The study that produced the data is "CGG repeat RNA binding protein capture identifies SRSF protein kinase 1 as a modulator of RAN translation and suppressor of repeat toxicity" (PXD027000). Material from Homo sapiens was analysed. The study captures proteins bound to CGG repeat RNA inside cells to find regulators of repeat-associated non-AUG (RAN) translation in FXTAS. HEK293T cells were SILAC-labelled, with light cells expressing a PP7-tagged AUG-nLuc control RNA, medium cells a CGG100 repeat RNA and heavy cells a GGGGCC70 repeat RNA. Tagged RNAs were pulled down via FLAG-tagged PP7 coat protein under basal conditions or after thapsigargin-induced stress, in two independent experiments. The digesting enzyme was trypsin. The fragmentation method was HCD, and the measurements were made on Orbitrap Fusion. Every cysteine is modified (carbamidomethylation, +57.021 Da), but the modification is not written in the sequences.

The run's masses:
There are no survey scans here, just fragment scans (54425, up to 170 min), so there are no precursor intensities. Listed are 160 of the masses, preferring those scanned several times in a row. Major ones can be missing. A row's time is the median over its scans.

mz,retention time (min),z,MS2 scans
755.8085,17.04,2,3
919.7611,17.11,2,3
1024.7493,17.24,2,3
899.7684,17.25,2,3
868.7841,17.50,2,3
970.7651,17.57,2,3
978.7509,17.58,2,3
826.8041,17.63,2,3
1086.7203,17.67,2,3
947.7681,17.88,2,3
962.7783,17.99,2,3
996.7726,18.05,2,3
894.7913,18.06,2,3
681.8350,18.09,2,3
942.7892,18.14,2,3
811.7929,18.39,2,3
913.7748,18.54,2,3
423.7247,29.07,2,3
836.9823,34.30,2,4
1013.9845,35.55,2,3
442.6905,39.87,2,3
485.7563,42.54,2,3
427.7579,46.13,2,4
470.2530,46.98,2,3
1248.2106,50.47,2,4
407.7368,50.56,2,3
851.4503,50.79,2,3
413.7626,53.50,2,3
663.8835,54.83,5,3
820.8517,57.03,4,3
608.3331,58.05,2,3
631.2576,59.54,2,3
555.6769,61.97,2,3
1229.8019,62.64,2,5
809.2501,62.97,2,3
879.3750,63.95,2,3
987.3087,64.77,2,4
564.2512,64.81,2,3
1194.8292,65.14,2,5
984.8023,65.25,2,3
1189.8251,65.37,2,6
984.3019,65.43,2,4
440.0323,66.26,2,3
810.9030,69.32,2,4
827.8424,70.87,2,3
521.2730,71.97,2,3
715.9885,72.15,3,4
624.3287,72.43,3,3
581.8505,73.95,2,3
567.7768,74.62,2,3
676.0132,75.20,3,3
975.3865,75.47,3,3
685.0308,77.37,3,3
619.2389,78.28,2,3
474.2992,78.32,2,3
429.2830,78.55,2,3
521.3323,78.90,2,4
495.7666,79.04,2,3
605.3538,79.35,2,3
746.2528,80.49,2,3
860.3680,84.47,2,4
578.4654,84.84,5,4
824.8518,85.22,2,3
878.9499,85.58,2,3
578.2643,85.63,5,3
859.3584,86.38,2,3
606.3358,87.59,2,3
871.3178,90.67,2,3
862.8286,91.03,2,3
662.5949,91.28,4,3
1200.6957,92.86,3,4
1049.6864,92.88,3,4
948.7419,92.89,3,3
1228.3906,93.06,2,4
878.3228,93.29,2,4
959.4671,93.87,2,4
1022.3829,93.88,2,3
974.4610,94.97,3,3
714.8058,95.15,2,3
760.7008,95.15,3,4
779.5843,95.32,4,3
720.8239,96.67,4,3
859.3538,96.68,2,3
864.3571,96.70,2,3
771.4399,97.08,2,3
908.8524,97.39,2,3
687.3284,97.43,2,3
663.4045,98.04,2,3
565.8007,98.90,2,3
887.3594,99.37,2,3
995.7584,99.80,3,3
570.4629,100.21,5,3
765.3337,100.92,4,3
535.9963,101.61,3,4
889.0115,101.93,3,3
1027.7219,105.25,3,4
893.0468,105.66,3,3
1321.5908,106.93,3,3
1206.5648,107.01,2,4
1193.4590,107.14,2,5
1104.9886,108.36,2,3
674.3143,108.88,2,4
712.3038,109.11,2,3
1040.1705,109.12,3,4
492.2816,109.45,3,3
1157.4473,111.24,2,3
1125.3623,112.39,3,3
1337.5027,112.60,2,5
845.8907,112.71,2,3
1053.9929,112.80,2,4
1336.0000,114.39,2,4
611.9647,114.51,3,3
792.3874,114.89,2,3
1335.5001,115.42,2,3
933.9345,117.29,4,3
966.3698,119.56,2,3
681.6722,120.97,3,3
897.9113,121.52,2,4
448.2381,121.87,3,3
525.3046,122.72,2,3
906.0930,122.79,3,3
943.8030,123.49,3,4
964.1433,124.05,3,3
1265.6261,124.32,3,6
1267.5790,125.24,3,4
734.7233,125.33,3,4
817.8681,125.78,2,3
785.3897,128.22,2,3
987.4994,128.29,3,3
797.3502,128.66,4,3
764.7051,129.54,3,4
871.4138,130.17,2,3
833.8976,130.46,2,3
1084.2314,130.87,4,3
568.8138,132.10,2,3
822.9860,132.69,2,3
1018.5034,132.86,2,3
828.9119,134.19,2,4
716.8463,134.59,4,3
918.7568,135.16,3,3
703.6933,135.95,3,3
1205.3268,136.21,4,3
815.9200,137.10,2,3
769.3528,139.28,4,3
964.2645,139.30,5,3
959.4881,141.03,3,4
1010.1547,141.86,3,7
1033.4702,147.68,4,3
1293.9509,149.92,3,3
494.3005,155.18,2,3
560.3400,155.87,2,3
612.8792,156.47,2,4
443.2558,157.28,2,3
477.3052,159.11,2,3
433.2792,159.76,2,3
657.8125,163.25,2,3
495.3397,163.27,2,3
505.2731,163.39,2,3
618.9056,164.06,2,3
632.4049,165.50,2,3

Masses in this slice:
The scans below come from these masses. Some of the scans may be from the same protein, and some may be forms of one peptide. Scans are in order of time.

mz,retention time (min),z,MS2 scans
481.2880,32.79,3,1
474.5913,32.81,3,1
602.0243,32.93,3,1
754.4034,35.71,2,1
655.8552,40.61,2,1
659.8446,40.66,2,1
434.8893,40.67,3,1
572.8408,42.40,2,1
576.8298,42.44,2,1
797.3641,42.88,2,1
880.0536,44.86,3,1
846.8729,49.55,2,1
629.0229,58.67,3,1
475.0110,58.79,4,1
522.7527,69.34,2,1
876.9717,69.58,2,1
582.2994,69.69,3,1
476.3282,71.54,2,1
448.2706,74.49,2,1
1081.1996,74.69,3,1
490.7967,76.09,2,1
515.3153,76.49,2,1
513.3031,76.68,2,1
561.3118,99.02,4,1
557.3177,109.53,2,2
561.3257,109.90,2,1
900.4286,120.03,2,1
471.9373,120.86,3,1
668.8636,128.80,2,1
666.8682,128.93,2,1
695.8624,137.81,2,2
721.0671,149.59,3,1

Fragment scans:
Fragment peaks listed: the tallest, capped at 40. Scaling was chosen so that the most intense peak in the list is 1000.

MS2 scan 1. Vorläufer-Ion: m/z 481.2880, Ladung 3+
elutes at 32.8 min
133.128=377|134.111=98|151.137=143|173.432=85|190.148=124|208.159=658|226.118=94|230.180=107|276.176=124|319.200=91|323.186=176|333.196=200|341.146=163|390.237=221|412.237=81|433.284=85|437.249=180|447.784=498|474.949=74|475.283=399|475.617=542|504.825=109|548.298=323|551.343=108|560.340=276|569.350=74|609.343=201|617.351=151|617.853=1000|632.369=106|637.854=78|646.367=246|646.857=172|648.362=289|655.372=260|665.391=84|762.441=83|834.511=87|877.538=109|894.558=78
Fragment matches: y1 +K[Label:2H(4)] at 151.137; y2 +G at 208.159; y3 +D at 323.186; y5 +PQ at 548.298; b4 at 551.343; b4(2+) at 276.176; b5 +N at 665.391; b5(2+) at 333.196; b6 +P at 762.441; b7 +K[Label:2H(4)] at 894.558; b7(2+) at 447.784; b9(2+) +PQ at 560.340; b10(2+) +D at 617.853; b11(2+) +G at 646.367; y1-H2O at 133.128; y1-NH3 at 134.111; y2-H2O at 190.148; b5-NH3 at 648.362; b7-NH3 at 877.538; b10-NH3(2+) at 609.343; b11-NH3(2+) at 637.854; precursor-H2O(3+) at 475.283; precursor-NH3(3+) at 475.617; internal PQ at 226.118; internal PK[Label:2H(4)] at 230.180; internal PEN at 341.146
Match: R[Label:13C(6)]R[Label:13C(6)]PENPK[Label:2H(4)]PQDGK[Label:2H(4)]
Match probability: 0.99

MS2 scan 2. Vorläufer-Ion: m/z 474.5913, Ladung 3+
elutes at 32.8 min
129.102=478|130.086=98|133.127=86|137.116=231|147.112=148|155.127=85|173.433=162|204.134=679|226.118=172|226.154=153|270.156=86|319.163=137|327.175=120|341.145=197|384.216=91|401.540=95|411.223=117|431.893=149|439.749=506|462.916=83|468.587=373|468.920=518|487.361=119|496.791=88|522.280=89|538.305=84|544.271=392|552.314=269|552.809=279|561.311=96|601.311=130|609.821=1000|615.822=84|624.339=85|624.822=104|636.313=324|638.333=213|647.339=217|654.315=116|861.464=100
Fragment matches: y1 +K at 147.112; y2 +G at 204.134; y3 +D at 319.163; y5 +PQ at 544.271; b4(2+) at 270.156; b5(2+) +N at 327.175; b7(2+) +PK at 439.749; b9(2+) +PQ at 552.314; b10(2+) +D at 609.821; b11(2+) +G at 638.333; y1-H2O at 129.102; y1-NH3 at 130.086; y11-H2O(2+) at 624.339; y11-NH3(2+) at 624.822; b4-NH3 at 522.280; b5-NH3 at 636.313; b7-NH3 at 861.464; b10-NH3(2+) at 601.311; precursor-H2O(3+) at 468.587; precursor-NH3(3+) at 468.920; internal PQ at 226.118; internal PK at 226.154; internal PEN at 341.145
Match: RRPENPKPQDGK
Match probability: 0.99

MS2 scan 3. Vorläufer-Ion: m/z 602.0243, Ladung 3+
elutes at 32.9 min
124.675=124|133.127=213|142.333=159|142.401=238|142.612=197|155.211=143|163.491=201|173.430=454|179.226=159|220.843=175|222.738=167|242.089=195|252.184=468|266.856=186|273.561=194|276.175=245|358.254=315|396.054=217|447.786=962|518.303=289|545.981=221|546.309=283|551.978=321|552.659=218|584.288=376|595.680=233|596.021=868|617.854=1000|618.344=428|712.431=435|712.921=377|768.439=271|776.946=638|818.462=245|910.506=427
Compared with scan 1, this peptide measures about 362.21 Da heavier. Shared peaks include that scan's b4(2+), b7(2+) and b10(2+). Moved by the same mass: that scan's y5 to 910.506 (y8 here).
Fragment matches: y2 +TK[Label:2H(4)] at 252.184; y8 at 910.506; b4(2+) at 276.175; b7(2+) +NPK[Label:2H(4)] at 447.786; b10(2+) +PQD at 617.854; b12(2+) +GK[Label:2H(4)] at 712.431; b13(2+) +E at 776.946; y1-H2O at 133.127; b13-NH3(2+) at 768.439; b14-H2O(2+) at 818.462; precursor-H2O(3+) at 596.021
Match: R[Label:13C(6)]R[Label:13C(6)]PENPK[Label:2H(4)]PQDGK[Label:2H(4)]ETK[Label:2H(4)]
Match probability: 0.55

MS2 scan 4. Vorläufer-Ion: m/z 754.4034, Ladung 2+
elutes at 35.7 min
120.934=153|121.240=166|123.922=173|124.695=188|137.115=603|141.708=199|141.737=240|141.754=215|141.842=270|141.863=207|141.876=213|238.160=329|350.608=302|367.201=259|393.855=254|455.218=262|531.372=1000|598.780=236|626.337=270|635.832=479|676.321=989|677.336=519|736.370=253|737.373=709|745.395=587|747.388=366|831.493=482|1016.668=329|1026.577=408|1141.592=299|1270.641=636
Fragment matches: y4 at 531.372; y8 at 1026.577; y9 +D at 1141.592; y10 +E at 1270.641; y10(2+) at 635.832; b2 +TK[Label:13C(6)15N(2)] at 238.160; b3 +E at 367.201; b6 +DEK[Label:13C(6)15N(2)] at 747.388; precursor-H2O(2+) at 745.395
Match: TK[Label:13C(6)15N(2)]EDEK[Label:13C(6)15N(2)]DDK[Label:13C(6)15N(2)]PIR[Label:13C(6)15N(4)]
Match probability: 0.40

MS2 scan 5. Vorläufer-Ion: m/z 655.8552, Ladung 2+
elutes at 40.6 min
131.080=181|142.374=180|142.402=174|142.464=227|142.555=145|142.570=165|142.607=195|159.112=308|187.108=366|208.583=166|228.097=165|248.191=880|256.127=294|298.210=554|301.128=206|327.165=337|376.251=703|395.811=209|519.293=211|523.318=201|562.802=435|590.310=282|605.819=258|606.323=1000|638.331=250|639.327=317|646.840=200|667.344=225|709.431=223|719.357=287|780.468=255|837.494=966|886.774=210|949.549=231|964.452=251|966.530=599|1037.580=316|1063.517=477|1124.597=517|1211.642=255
Fragment matches: y2 +PK[Label:2H(4)] at 248.191; y6 at 709.431; y7 +A at 780.468; y8 +G at 837.494; y9 +E at 966.530; y10 +A at 1037.580; y10(2+) at 519.293; y11 +S at 1124.597; y11(2+) at 562.802; y12 +S at 1211.642; y12(2+) at 606.323; b2 +VS at 187.108; b11 at 1063.517; b3-H2O at 256.127; b4-H2O at 327.165; a2 at 159.112; precursor-H2O(2+) at 646.840
Match: VSSAEGAAK[Label:2H(4)]EEPK[Label:2H(4)]
Match probability: 0.99

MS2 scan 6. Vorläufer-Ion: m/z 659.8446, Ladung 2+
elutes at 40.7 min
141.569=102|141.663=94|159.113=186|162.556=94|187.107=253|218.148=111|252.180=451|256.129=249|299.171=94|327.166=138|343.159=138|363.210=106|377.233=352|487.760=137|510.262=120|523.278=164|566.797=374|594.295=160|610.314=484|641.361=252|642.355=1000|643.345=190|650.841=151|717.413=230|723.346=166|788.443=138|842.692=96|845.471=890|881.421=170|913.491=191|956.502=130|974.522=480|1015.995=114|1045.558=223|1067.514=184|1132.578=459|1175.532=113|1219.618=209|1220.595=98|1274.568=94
Relative to scan 5, the neutral mass is about 7.98 Da heavier. Shared peaks include that scan's b2. Shifted by that mass: that scan's y6 to 717.413, y7 to 788.443, y8 to 845.471, y9 to 974.522, y10 to 1045.558.
Fragment matches: y2 +PK[Label:13C(6)15N(2)] at 252.180; y4 +EE at 510.262; y6 +AK[Label:13C(6)15N(2)] at 717.413; y7 +A at 788.443; y8 +G at 845.471; y9 +E at 974.522; y9(2+) at 487.760; y10 +A at 1045.558; y10(2+) at 523.278; y11 +S at 1132.578; y11(2+) at 566.797; y12 +S at 1219.618; y12(2+) at 610.314; b2 +VS at 187.107; b11 at 1067.514; y3-H2O at 363.210; y9-H2O at 956.502; b3-H2O at 256.129; b4-H2O at 327.166; a2 at 159.113; precursor-H2O(2+) at 650.841
Match: VSSAEGAAK[Label:13C(6)15N(2)]EEPK[Label:13C(6)15N(2)]
Match probability: 0.99

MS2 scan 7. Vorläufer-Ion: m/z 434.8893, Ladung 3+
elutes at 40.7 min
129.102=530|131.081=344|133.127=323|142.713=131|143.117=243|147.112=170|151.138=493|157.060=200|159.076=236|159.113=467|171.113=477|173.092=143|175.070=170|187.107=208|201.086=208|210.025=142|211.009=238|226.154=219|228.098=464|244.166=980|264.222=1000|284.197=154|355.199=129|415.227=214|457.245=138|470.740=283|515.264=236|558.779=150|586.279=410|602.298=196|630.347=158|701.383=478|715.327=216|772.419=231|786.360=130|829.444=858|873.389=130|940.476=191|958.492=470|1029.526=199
Compared with scan 5, the neutral mass is about 8.05 Da lighter. Shared peaks include scan 5's b2. Shifted by that mass: scan 5's y6 to 701.383, y7 to 772.419, y8 to 829.444, y9 to 958.492, y10 to 1029.526.
Fragment matches: y1 +K at 147.112; y2 +P at 244.166; y5 +KEE at 630.347; y6 +A at 701.383; y7 +A at 772.419; y8 +G at 829.444; y8(2+) at 415.227; y9 +E at 958.492; y10 +A at 1029.526; y10(2+) at 515.264; y11(2+) +S at 558.779; y12(2+) +S at 602.298; b2 +VS at 187.107; y1-H2O at 129.102; y2-H2O at 226.154; y3-H2O at 355.199; y9-H2O at 940.476; y9-H2O(2+) at 470.740; a2 at 159.113; internal SA-CO at 131.081; internal SS-H2O at 157.060; internal SA at 159.076; internal AE-CO at 173.092; internal SS at 175.070; internal AE at 201.086
Match: VSSAEGAAKEEPK
Match probability: 0.99

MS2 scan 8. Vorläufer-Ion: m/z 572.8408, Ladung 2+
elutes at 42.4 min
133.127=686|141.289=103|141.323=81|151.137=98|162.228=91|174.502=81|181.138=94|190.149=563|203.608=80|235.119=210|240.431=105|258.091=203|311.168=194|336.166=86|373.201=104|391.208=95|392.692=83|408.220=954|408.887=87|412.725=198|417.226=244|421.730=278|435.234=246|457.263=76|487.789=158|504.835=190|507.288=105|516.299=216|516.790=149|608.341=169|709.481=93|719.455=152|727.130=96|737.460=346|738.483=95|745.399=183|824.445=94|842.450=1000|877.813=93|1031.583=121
Fragment matches: y1 +K[Label:2H(4)] at 151.137; y2 +C at 311.168; y3 +P at 408.220; y4 +V at 507.288; y5 +T at 608.341; y6 +H at 745.399; y6(2+) at 373.201; y7 +P at 842.450; y7(2+) at 421.730; y8(2+) +K[Label:2H(4)] at 487.789; y9 +G at 1031.583; y9(2+) at 516.299; b7 at 737.460; y1-H2O at 133.127; y7-H2O at 824.445; y7-H2O(2+) at 412.725; b7-H2O at 719.455; internal GK[Label:2H(4)] at 190.149; internal PH at 235.119; internal PC at 258.091; internal PHT at 336.166; internal PHTV at 435.234
Match: IGK[Label:2H(4)]PHTVPCK[Label:2H(4)]
Match probability: 0.99

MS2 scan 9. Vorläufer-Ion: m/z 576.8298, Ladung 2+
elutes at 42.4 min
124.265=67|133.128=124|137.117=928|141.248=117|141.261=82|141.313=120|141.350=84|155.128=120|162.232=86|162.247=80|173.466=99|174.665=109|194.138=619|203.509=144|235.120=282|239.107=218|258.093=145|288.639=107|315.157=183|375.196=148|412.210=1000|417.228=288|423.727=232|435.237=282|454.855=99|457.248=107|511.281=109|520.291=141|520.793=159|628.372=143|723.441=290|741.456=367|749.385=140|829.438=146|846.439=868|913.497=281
Fragment matches: y1 +K[Label:13C(6)15N(2)] at 155.128; y2 +C at 315.157; y3 +P at 412.210; y4 +V at 511.281; y6 +HT at 749.385; y6(2+) at 375.196; y7 +P at 846.439; y7(2+) at 423.727; y9(2+) +GK[Label:13C(6)15N(2)] at 520.291; b7 at 741.456; y1-H2O at 137.117; b7-H2O at 723.441; internal GK[Label:13C(6)15N(2)] at 194.138; internal PH at 235.120; internal PC at 258.093; internal PHTV at 435.237; y9(2+) M+1 at 520.793
Match: IGK[Label:13C(6)15N(2)]PHTVPCK[Label:13C(6)15N(2)]
Match probability: 0.99

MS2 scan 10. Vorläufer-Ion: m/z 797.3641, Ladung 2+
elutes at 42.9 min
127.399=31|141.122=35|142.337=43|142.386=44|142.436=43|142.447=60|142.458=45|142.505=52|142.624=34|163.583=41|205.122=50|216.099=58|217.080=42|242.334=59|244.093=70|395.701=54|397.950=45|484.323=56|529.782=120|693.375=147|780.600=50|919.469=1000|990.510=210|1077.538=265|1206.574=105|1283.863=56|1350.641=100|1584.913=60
Fragment matches: y6 at 693.375; y8 +PE at 919.469; y9 +A at 990.510; y10 +S at 1077.538; y11 +E at 1206.574; y13 +GS at 1350.641; b2 +NE at 244.093; a2 at 216.099; internal SE at 217.080
Match: NEGSESAPEGQAQQR[Label:13C(6)]
Match probability: 0.90

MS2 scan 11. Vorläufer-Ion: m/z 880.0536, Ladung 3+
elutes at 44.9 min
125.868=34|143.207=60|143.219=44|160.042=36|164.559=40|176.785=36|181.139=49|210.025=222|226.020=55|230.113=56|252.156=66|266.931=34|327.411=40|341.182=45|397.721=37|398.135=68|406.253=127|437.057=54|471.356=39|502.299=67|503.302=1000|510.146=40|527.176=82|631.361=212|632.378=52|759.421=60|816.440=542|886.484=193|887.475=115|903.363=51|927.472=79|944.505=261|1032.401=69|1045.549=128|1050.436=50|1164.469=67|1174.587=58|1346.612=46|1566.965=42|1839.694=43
Fragment matches: y1 +R[Label:13C(6)] at 181.139; y3 +PQ at 406.253; y4 +P at 503.302; y4(2+) at 252.156; y5 +Q at 631.361; y6 +Q at 759.421; y7 +G at 816.440; y8 +Q at 944.505; y9 +T at 1045.549; y10 +E at 1174.587; b9 at 1050.436; b10 +N at 1164.469; y8-NH3 at 927.472; b4-H2O at 398.135; b5-H2O at 527.176; b8-H2O at 903.363; b9-H2O at 1032.401; internal TQ at 230.113
Match: EDGNEEDK[Label:2H(4)]ENQGDETQGQQPPQR[Label:13C(6)]
Match probability: 0.99

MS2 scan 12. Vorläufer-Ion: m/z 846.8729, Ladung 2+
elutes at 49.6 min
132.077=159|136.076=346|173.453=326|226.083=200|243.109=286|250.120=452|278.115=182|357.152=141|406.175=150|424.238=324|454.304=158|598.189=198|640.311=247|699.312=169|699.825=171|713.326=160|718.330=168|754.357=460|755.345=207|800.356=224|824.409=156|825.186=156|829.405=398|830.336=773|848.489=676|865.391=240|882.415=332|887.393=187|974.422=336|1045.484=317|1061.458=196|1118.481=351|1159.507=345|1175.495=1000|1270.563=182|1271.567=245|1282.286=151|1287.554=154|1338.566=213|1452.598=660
Fragment matches: y4 at 424.238; y6 +SE at 640.311; y7 +N at 754.357; y8 +Q at 882.415; y9 +Y at 1045.484; y10 +N at 1159.507; b2 +NY at 278.115; b3 +Q at 406.175; y8-NH3 at 865.391; y11-NH3 at 1270.563; y12-H2O(2+) at 699.312; a2 at 250.120; immonium Y at 136.076; y11-NH3 M+1 at 1271.567
Match: NYQQNYQNSESGEK[Label:2H(4)]
Match probability: 0.99

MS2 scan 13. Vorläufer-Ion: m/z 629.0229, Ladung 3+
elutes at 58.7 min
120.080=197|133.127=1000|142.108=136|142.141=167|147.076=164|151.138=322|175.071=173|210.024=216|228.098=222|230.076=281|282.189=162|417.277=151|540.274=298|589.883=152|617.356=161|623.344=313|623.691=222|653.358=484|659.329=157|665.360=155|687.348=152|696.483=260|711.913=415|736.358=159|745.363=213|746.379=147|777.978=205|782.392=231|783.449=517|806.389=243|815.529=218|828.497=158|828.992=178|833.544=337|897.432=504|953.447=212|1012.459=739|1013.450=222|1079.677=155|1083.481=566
Fragment matches: y1 +K[Label:2H(4)] at 151.138; y6 at 696.483; y7 +H at 833.544; y7(2+) at 417.277; y9 +FV at 1079.677; y10(2+) +V at 589.883; y12(2+) +ED at 711.913; y13(2+) +K[Label:2H(4)] at 777.978; y14(2+) +T at 828.497; b2 +ND at 230.076; b7 at 806.389; b8 +F at 953.447; b11(2+) +VHQ at 659.329; b13(2+) +TA at 745.363; y1-H2O at 133.127; y7-H2O at 815.529; b13-H2O(2+) at 736.358; precursor-NH3(3+) at 623.344; immonium F at 120.080; y14(2+) M+1 at 828.992
Match: NDTK[Label:2H(4)]EDVFVHQTAIK[Label:2H(4)]K[Label:2H(4)]
Match probability: 0.99

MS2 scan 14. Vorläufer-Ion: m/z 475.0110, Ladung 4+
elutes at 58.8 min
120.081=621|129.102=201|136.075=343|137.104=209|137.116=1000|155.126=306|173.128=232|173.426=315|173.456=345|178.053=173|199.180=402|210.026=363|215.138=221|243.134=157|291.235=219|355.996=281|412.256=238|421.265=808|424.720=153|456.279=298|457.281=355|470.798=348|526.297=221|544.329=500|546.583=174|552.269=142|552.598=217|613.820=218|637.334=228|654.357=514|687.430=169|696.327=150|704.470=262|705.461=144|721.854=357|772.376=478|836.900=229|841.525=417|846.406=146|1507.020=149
Fragment matches: y1 +K[Label:13C(6)15N(2)] at 155.126; y2 +K[Label:13C(6)15N(2)] at 291.235; y6 at 704.470; y7 +H at 841.525; y7(2+) at 421.265; y8(2+) +V at 470.798; y9(2+) +F at 544.329; y1-H2O at 137.116; y6-NH3 at 687.430; y7-H2O(2+) at 412.256; immonium F at 120.081
Match: NDTK[Label:13C(6)15N(2)]EDVFVHQTAIK[Label:13C(6)15N(2)]K[Label:13C(6)15N(2)]
Match probability: 0.90

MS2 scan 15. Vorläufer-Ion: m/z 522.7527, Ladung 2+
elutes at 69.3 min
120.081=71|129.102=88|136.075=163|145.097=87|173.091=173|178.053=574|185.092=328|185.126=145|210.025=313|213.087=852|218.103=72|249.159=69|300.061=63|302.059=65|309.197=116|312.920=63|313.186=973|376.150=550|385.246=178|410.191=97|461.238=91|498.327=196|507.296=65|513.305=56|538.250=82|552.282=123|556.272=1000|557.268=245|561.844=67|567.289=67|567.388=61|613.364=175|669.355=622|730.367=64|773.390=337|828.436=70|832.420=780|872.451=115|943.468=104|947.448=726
Fragment matches: y1 +R[Label:13C(6)15N(4)] at 185.126; y2 +Q at 313.186; y5 +GAD at 556.272; y6 +L at 669.355; y7 +Y at 832.420; y8 +D at 947.448; b2 +PD at 213.087; b3 +Y at 376.150; a2 at 185.092; immonium Y at 136.075
Match: PDYLGADQR[Label:13C(6)15N(4)]
Match probability: 0.99

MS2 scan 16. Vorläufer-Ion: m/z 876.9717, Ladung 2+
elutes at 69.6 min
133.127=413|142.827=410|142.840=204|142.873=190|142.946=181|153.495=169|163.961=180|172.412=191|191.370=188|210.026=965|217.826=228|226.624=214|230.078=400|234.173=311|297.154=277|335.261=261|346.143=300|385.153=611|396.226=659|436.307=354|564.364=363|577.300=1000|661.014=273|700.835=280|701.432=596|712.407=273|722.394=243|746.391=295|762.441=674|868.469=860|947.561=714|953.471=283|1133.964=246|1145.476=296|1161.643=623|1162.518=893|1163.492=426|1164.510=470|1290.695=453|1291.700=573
Relative to scan 13, this peptide measures about 132.12 Da lighter. Recurring here: scan 13's b2. Moved by the same mass, divided by the ion's charge: scan 13's y6 to 564.364 (y5 here), y7 to 701.432 (y6 here), y9 to 947.561 (y8 here), y14(2+) to 762.441 (y13(2+) here).
Fragment matches: y3 +AIK[Label:2H(4)] at 335.261; y4 +T at 436.307; y5 +Q at 564.364; y6 +H at 701.432; y8 +FV at 947.561; y10 +DV at 1161.643; y11 +E at 1290.695; y13(2+) +TK[Label:2H(4)] at 762.441; b2 +ND at 230.078; y1-H2O at 133.127; b12-H2O(2+) at 700.835; precursor-NH3(2+) at 868.469; y11 M+1 at 1291.700
Match: NDTK[Label:2H(4)]EDVFVHQTAIK[Label:2H(4)]
Match probability: 0.99

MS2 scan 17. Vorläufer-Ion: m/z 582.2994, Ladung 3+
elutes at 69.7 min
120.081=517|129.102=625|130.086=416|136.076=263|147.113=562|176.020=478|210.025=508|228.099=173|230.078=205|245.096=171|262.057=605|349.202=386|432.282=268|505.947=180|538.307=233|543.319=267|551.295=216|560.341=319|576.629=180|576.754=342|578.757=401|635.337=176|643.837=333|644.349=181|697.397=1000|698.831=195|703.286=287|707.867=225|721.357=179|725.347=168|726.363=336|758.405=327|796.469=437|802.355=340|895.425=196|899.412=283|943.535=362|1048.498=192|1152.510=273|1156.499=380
Fragment matches: y1 +K at 147.113; y4 +TAI at 432.282; y5 +Q at 560.341; y6 +H at 697.397; y6(2+) at 349.202; y7 +V at 796.469; y8 +F at 943.535; y11(2+) +EDV at 643.837; y13(2+) +TK at 758.405; y13(3+) at 505.947; b2 +ND at 230.078; b6 at 703.286; b7 +V at 802.355; b9 +FV at 1048.498; y1-H2O at 129.102; y1-NH3 at 130.086; y5-NH3 at 543.319; b12-H2O(2+) at 698.831; precursor-NH3(3+) at 576.629; immonium F at 120.081
Match: NDTKEDVFVHQTAIK
Match probability: 0.99

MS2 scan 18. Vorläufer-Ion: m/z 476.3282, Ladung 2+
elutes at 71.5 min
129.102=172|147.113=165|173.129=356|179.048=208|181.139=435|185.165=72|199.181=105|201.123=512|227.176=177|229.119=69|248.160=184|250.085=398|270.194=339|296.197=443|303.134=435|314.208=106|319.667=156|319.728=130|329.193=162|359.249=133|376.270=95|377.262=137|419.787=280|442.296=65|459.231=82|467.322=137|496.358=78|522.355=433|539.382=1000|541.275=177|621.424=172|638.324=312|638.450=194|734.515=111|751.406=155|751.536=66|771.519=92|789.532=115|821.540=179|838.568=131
Fragment matches: y1 +R[Label:13C(6)] at 181.139; y4 +PVR[Label:13C(6)] at 539.382; y4(2+) at 270.194; y5 +V at 638.450; y5(2+) at 319.728; y6 +I at 751.536; y6(2+) at 376.270; y7 +S at 838.568; y7(2+) at 419.787; b2 +LS at 201.123; b3 +I at 314.208; b7 at 771.519; y4-NH3 at 522.355; y5-NH3 at 621.424; y6-NH3 at 734.515; y7-NH3 at 821.540; b3-H2O at 296.197; b7-H2O(2+) at 377.262; a2 at 173.129; precursor-H2O(2+) at 467.322; internal PVR[Label:13C(6)] at 359.249
Match: LSIVPVR[Label:13C(6)]R[Label:13C(6)]
Match probability: 0.99

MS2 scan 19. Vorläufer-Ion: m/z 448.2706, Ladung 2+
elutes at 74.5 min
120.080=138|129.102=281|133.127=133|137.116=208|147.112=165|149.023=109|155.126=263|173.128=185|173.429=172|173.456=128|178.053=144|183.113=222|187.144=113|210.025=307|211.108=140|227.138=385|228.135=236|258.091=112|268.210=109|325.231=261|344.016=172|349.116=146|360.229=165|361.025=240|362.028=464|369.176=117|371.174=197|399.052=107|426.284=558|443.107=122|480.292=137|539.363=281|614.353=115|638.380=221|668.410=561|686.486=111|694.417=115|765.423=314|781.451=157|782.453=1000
Fragment matches: y1 +K[Label:13C(6)15N(2)] at 155.126; y2 +I at 268.210; y3 +G at 325.231; y4 +T at 426.284; y5 +L at 539.363; y6 +E at 668.410; y7 +N at 782.453; b2 +IN at 228.135; y1-H2O at 137.116; y7-NH3 at 765.423; b2-NH3 at 211.108
Match: INELTGIK[Label:13C(6)15N(2)]
Match probability: 0.99

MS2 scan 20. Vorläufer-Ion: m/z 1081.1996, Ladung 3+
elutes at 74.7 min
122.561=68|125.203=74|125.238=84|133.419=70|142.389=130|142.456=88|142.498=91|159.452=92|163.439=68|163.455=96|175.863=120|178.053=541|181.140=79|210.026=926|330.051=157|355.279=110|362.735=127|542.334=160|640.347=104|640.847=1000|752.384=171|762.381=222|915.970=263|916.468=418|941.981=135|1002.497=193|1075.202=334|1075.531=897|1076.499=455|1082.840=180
Fragment matches: y1 +R[Label:13C(6)] at 181.140; y6(2+) at 362.735; y12(2+) at 640.847; y15(2+) +GAD at 762.381; y18(2+) +VME at 941.981; b6 at 752.384; precursor-H2O(3+) at 1075.202; precursor-NH3(3+) at 1075.531
Match: R[Label:13C(6)]PQYSNPPVQGEVMEGADNQGAGEQGR[Label:13C(6)]PVR[Label:13C(6)]
Match probability: 0.60

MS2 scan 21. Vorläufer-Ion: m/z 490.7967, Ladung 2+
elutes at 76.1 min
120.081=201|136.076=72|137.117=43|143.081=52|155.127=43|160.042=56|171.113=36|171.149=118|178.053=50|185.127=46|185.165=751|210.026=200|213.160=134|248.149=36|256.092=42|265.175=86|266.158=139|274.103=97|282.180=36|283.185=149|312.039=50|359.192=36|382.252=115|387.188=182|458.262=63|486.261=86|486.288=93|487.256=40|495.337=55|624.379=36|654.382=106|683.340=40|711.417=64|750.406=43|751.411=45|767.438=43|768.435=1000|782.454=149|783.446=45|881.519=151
Fragment matches: y1 +K[Label:13C(6)15N(2)] at 155.127; y2 +Q at 283.185; y3 +V at 382.252; y4 +L at 495.337; y5 +E at 624.379; y6 +S at 711.417; y7 +G at 768.435; y8 +I at 881.519; b2 +VI at 213.160; b5 +GSE at 486.261; y1-H2O at 137.117; y2-H2O at 265.175; y2-NH3 at 266.158; y7-NH3 at 751.411; a2 at 185.165; a5 at 458.262; internal IG at 171.113; internal GSE-H2O at 256.092; internal GSE at 274.103; internal IGSE at 387.188
Match: VIGSELVQK[Label:13C(6)15N(2)]
Match probability: 0.99

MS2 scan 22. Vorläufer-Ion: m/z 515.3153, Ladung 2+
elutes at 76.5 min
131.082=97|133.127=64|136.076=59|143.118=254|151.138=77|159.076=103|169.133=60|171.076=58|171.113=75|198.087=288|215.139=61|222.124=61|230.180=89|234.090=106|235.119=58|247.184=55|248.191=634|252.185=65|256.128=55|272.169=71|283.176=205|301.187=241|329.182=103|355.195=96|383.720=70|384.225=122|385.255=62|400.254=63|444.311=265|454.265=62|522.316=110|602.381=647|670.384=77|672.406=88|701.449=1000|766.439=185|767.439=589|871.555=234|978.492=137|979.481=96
Fragment matches: y1 +K[Label:2H(4)] at 151.138; y2 +P at 248.191; y4 +PV at 444.311; y6 +SA at 602.381; y7 +V at 701.449; y9 +GI at 871.555; b2 +GT at 159.076; b4 +GI at 329.182; y1-H2O at 133.127; y2-H2O at 230.180; b3-H2O at 198.087; a2 at 131.082; a4 at 301.187; internal GI-CO at 143.118; internal GI at 171.113; internal SAP at 256.128; internal VSAP at 355.195
Match: GTGIVSAPVPK[Label:2H(4)]
Match probability: 0.99

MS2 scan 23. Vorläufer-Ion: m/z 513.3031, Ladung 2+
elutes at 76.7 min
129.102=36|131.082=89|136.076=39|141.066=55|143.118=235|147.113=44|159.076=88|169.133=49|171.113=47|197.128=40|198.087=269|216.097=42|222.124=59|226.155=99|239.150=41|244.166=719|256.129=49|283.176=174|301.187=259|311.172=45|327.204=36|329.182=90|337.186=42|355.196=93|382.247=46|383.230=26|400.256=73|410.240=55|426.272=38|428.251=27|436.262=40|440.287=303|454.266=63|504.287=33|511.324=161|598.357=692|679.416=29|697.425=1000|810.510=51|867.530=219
Compared with scan 22, this peptide measures about 4.02 Da lighter. The peaks in common include scan 22's b2 and b4. Shifted by that mass: that scan's y1 to 147.113, y2 to 244.166, y4 to 440.287, y6 to 598.357, y7 to 697.425.
Fragment matches: y1 +K at 147.113; y2 +P at 244.166; y4 +PV at 440.287; y5 +A at 511.324; y6 +S at 598.357; y7 +V at 697.425; y8 +I at 810.510; y9 +G at 867.530; b2 +GT at 159.076; b3 +G at 216.097; b4 +I at 329.182; b5 +V at 428.251; y1-H2O at 129.102; y2-H2O at 226.155; y7-H2O at 679.416; b2-H2O at 141.066; b3-H2O at 198.087; b4-H2O at 311.172; b5-H2O at 410.240; a2 at 131.082; a4 at 301.187; a5 at 400.256; internal GI-CO at 143.118; internal PV-CO at 169.133; internal GI at 171.113; internal PV at 197.128; internal SAP at 256.129; internal VSAP at 355.196
Match: GTGIVSAPVPK
Match probability: 0.99

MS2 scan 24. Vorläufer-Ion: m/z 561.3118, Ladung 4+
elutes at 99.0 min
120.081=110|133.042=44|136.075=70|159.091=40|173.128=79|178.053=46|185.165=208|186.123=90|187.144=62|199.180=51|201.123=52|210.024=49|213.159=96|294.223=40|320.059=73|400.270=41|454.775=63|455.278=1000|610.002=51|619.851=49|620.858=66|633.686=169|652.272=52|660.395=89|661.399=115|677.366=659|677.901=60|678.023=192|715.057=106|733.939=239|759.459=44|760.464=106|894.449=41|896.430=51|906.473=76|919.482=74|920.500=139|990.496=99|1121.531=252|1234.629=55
Fragment matches: y8(2+) at 455.278; y11(2+) +TLD at 619.851; y12(2+) +D at 677.366; y16(3+) at 610.002; y17(3+) +A at 633.686; y19(3+) +LM at 715.057; b2 +VL at 213.159; a2 at 185.165
Match: VLMATNR[Label:13C(6)]PDTLDPALMR[Label:13C(6)]PGR[Label:13C(6)]
Match probability: 0.60

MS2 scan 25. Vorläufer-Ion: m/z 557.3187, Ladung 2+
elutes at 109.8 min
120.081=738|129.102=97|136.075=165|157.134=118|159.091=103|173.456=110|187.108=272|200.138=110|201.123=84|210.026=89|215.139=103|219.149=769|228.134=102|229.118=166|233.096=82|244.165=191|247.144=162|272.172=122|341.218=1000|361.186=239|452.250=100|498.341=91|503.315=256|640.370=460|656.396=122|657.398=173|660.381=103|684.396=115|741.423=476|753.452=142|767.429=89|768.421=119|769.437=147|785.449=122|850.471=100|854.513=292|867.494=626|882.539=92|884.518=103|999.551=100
Fragment matches: y2 +PK at 244.165; y3 +P at 341.218; y6 +GIE at 640.370; y7 +L at 753.452; y8 +N at 867.494; b2 +FV at 247.144; b3 +N at 361.186; y1-H2O at 129.102; y4-H2O at 452.250; y8-NH3 at 850.471; a2 at 219.149; internal NL-CO at 200.138; internal NL at 228.134; immonium F at 120.081
Match: FVNLGIEPPK
Match probability: 0.99

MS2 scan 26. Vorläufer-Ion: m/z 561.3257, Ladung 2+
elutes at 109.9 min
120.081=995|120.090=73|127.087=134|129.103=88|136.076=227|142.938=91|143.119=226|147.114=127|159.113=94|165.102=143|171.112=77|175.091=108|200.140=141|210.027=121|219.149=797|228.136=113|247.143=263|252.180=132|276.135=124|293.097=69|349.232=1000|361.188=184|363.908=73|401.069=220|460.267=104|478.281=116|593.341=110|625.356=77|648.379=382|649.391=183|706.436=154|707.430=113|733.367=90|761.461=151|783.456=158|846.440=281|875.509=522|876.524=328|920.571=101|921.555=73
Relative to scan 25, the neutral mass is about 8.01 Da heavier. The peaks in common include scan 25's b2 and b3. Shifted by that mass: that scan's y2 to 252.180, y3 to 349.232, y6 to 648.379, y7 to 761.461, y8 to 875.509.
Fragment matches: y2 +PK[Label:13C(6)15N(2)] at 252.180; y3 +P at 349.232; y4 +E at 478.281; y6 +GI at 648.379; y7 +L at 761.461; y8 +N at 875.509; b2 +FV at 247.143; b3 +N at 361.188; y4-H2O at 460.267; a2 at 219.149; internal LG-CO at 143.119; internal LG at 171.112; internal NL-CO at 200.140; internal NL at 228.136; immonium F at 120.081
Match: FVNLGIEPPK[Label:13C(6)15N(2)]
Match probability: 0.99

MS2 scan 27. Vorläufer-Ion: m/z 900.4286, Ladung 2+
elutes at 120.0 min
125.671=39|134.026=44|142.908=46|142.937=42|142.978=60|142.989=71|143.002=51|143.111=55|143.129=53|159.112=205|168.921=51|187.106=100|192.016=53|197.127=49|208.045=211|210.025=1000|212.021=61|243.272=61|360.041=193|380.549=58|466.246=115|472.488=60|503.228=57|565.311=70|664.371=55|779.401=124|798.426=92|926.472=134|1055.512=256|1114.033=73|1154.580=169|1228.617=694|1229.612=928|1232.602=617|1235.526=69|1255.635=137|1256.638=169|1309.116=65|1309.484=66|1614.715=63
Fragment matches: y4 at 466.246; y5 +V at 565.311; y6 +V at 664.371; y7 +D at 779.401; y8 +F at 926.472; y9 +E at 1055.512; y10 +V at 1154.580; y11 +T at 1255.635; b2 +SV at 187.106; b12 at 1235.526; a2 at 159.112; y11 M+1 at 1256.638
Match: SVGDGETVEFDVVEGEK[Label:2H(4)]
Match probability: 0.99

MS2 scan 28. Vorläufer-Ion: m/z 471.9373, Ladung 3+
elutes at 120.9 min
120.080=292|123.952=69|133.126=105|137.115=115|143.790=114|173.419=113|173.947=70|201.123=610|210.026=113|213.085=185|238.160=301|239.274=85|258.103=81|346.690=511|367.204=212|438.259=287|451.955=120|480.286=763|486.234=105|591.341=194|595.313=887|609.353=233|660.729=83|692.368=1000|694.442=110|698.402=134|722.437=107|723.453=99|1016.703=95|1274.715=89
Fragment matches: y2 +GR[Label:13C(6)] at 238.160; y3 +E at 367.204; y4 +L at 480.286; y5 +D at 595.313; y6 +P at 692.368; y6(2+) at 346.690; b5 at 609.353; b6 +L at 722.437; b5-H2O at 591.341; a6 at 694.442; internal SL at 201.123; internal PD at 213.085; immonium F at 120.080
Match: K[Label:2H(4)]IEFSLPDLEGR[Label:13C(6)]
Match probability: 0.99

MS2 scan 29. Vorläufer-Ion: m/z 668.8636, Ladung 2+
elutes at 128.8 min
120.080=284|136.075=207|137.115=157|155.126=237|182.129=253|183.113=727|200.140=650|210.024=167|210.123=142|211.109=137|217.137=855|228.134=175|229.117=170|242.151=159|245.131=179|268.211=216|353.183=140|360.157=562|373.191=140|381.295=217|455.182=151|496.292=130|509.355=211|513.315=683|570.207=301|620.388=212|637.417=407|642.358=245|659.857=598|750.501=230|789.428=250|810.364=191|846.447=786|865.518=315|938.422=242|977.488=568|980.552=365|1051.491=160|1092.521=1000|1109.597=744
Fragment matches: y1 +K[Label:13C(6)15N(2)] at 155.126; y2 +L at 268.211; y3 +L at 381.295; y4 +Q at 509.355; y5 +Q at 637.417; y6 +I at 750.501; y7 +D at 865.518; y8 +D at 980.552; y9 +E at 1109.597; b2 +QV at 228.134; y1-H2O at 137.115; y5-NH3 at 620.388; b2-H2O at 210.123; b2-NH3 at 211.109; b4-NH3 at 455.182; b5-NH3 at 570.207; b7-H2O at 810.364; b8-H2O at 938.422; b9-H2O at 1051.491; a2 at 200.140; precursor-H2O(2+) at 659.857; internal VE at 229.117; internal IQ at 242.151
Match: QVEDDIQQLLK[Label:13C(6)15N(2)]
Match probability: 0.99

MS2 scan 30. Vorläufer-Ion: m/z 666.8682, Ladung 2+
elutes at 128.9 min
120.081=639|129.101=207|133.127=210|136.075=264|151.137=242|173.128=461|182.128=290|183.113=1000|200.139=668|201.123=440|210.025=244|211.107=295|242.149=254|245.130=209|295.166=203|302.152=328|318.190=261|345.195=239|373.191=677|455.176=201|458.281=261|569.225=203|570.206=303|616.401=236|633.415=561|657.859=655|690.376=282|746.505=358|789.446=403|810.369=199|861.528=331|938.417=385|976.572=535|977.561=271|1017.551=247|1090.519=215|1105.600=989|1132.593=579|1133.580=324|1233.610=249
Against scan 29, this peptide measures about 3.99 Da lighter. Moved by the same mass: scan 29's y1 to 151.137, y5 to 633.415, y6 to 746.505, y7 to 861.528, y9 to 1105.600.
Fragment matches: y1 +K[Label:2H(4)] at 151.137; y5 at 633.415; y6 +I at 746.505; y7 +D at 861.528; y9 +ED at 1105.600; y1-H2O at 133.127; y5-NH3 at 616.401; b2-NH3 at 211.107; b4-NH3 at 455.176; b5-H2O at 569.225; b5-NH3 at 570.206; b7-H2O at 810.369; b8-H2O at 938.417; a2 at 200.139; precursor-H2O(2+) at 657.859; internal IQ at 242.149
Match: QVEDDIQQLLK[Label:2H(4)]
Match probability: 0.99

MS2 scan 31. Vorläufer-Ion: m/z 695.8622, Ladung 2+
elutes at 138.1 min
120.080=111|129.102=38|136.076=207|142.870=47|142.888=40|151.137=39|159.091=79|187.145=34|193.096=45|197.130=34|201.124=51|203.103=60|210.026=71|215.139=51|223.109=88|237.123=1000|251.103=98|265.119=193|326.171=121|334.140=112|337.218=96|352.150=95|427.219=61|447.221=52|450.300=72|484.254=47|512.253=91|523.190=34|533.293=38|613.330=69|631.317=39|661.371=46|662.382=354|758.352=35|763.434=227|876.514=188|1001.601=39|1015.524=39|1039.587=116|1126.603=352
Fragment matches: y1 +K[Label:2H(4)] at 151.137; y2 +W at 337.218; y3 +L at 450.300; y5 +PD at 662.382; y6 +T at 763.434; y7 +L at 876.514; y8 +Y at 1039.587; y9 +S at 1126.603; b2 +TY at 265.119; b3 +S at 352.150; b3-H2O at 334.140; a2 at 237.123; internal LT-CO at 187.145; internal LT-H2O at 197.130; internal LT at 215.139; internal YS-CO at 223.109; internal YS at 251.103; internal PDL at 326.171; internal LTPD at 427.219; internal PDLW at 512.253; immonium Y at 136.076; immonium W at 159.091
Match: TYSYLTPDLWK[Label:2H(4)]
Match probability: 0.99

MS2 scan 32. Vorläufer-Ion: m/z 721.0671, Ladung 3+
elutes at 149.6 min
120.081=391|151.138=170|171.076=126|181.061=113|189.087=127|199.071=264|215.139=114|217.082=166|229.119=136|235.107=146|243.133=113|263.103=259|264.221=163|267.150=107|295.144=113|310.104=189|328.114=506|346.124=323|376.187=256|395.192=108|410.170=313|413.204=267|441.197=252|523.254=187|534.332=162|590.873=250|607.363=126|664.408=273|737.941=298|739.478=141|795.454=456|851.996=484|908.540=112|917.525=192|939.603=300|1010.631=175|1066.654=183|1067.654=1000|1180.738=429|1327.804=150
Fragment matches: y1 +K[Label:2H(4)] at 151.138; y2 +L at 264.221; y5 +DEV at 607.363; y6 +K[Label:2H(4)] at 739.478; y8 +SL at 939.603; y9 +A at 1010.631; y10 +G at 1067.654; y10(2+) at 534.332; y11 +L at 1180.738; y11(2+) at 590.873; y12 +F at 1327.804; y12(2+) at 664.408; y13(2+) +F at 737.941; y14(2+) +D at 795.454; y15(2+) +I at 851.996; y16(2+) +I at 908.540; b2 +ES at 217.082; b3 +E at 346.124; b2-H2O at 199.071; b3-H2O at 328.114; b4-H2O at 441.197; a2 at 189.087; internal EI-CO at 215.139; internal ID at 229.119; internal DF-CO at 235.107; internal EI at 243.133; internal DF at 263.103; internal FF-CO at 267.150; internal FF at 295.144; internal IDF at 376.187; internal DFF at 410.170; internal IDFF at 523.254; immonium F at 120.081
Match: ESEIIDFFLGASLK[Label:2H(4)]DEVLK[Label:2H(4)]
Match probability: 0.99

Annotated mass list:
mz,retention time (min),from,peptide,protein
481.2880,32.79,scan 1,R[Label:13C(6)]R[Label:13C(6)]PENPK[Label:2H(4)]PQDGK[Label:2H(4)],YBX1
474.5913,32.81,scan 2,RRPENPKPQDGK,YBX1
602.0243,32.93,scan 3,R[Label:13C(6)]R[Label:13C(6)]PENPK[Label:2H(4)]PQDGK[Label:2H(4)]ETK[Label:2H(4)] (uncertain),"YBX1, if the peptide is right"
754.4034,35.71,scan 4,TK[Label:13C(6)15N(2)]EDEK[Label:13C(6)15N(2)]DDK[Label:13C(6)15N(2)]PIR[Label:13C(6)15N(4)] (only a guess),"PSMC2, if the peptide is right"
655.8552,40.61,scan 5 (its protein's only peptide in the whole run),VSSAEGAAK[Label:2H(4)]EEPK[Label:2H(4)],HMGN1 (rests on one peptide)
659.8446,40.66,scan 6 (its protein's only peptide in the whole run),VSSAEGAAK[Label:13C(6)15N(2)]EEPK[Label:13C(6)15N(2)],HMGN1 (rests on one peptide)
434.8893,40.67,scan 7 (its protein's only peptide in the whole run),VSSAEGAAKEEPK,HMGN1 (rests on one peptide)
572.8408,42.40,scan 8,IGK[Label:2H(4)]PHTVPCK[Label:2H(4)],RPS2
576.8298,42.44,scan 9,IGK[Label:13C(6)15N(2)]PHTVPCK[Label:13C(6)15N(2)],RPS2
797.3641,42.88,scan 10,NEGSESAPEGQAQQR[Label:13C(6)],YBX1
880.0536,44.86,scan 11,EDGNEEDK[Label:2H(4)]ENQGDETQGQQPPQR[Label:13C(6)],YBX1
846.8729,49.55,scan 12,NYQQNYQNSESGEK[Label:2H(4)],YBX1
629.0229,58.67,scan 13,NDTK[Label:2H(4)]EDVFVHQTAIK[Label:2H(4)]K[Label:2H(4)],YBX1 (or a close relative)
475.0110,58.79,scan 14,NDTK[Label:13C(6)15N(2)]EDVFVHQTAIK[Label:13C(6)15N(2)]K[Label:13C(6)15N(2)],YBX1 (or a close relative)
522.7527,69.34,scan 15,PDYLGADQR[Label:13C(6)15N(4)],PSMC2
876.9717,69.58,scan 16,NDTK[Label:2H(4)]EDVFVHQTAIK[Label:2H(4)],YBX1 (or a close relative)
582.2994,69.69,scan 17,NDTKEDVFVHQTAIK,YBX1 (or a close relative)
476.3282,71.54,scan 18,LSIVPVR[Label:13C(6)]R[Label:13C(6)],RPS2
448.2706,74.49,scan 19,INELTGIK[Label:13C(6)15N(2)],PSMC2
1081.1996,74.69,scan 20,R[Label:13C(6)]PQYSNPPVQGEVMEGADNQGAGEQGR[Label:13C(6)]PVR[Label:13C(6)] (uncertain),"YBX1, if the peptide is right"
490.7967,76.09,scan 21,VIGSELVQK[Label:13C(6)15N(2)],PSMC2
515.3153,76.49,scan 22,GTGIVSAPVPK[Label:2H(4)],RPS2
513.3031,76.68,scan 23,GTGIVSAPVPK,RPS2
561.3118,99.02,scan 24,VLMATNR[Label:13C(6)]PDTLDPALMR[Label:13C(6)]PGR[Label:13C(6)] (uncertain),"PSMC2, if the peptide is right"
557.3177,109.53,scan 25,FVNLGIEPPK,PSMC2
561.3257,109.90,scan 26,FVNLGIEPPK[Label:13C(6)15N(2)],PSMC2
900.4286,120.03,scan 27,SVGDGETVEFDVVEGEK[Label:2H(4)],YBX1 (or a close relative)
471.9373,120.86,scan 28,K[Label:2H(4)]IEFSLPDLEGR[Label:13C(6)],PSMC2
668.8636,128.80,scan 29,QVEDDIQQLLK[Label:13C(6)15N(2)],PSMC2
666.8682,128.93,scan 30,QVEDDIQQLLK[Label:2H(4)],PSMC2
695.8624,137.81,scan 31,TYSYLTPDLWK[Label:2H(4)],RPS2
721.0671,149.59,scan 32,ESEIIDFFLGASLK[Label:2H(4)]DEVLK[Label:2H(4)],RPS2

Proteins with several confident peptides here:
- Scans 1, 2, 10, 11, 12, 13, 14, 16, 17 and 27: 7 peptides of Y-box-binding protein 1 (YBX1, P67809). These scans cover residues 78-93, 102-118, 157-185, 257-279 and 290-301 of its 324 residues. 3 of the peptides could also come from a close relative. Scans 3 and 20 may belong here too.
- Scans 8, 9, 18, 22, 23, 31 and 32: 5 peptides of Small ribosomal subunit protein uS5 (RPS2, P15880). These scans cover residues 90-108, 160-167, 174-183, 201-211 and 247-257 of its 293 residues.
- Scans 15, 19, 21, 25, 26, 28, 29 and 30: 6 peptides of 26S proteasome regulatory subunit 7 (PSMC2, P35998). These scans cover residues 2-10, 47-57, 59-66, 201-210, 240-248 and 340-351 of its 433 residues. Scans 4 and 24 may belong here too.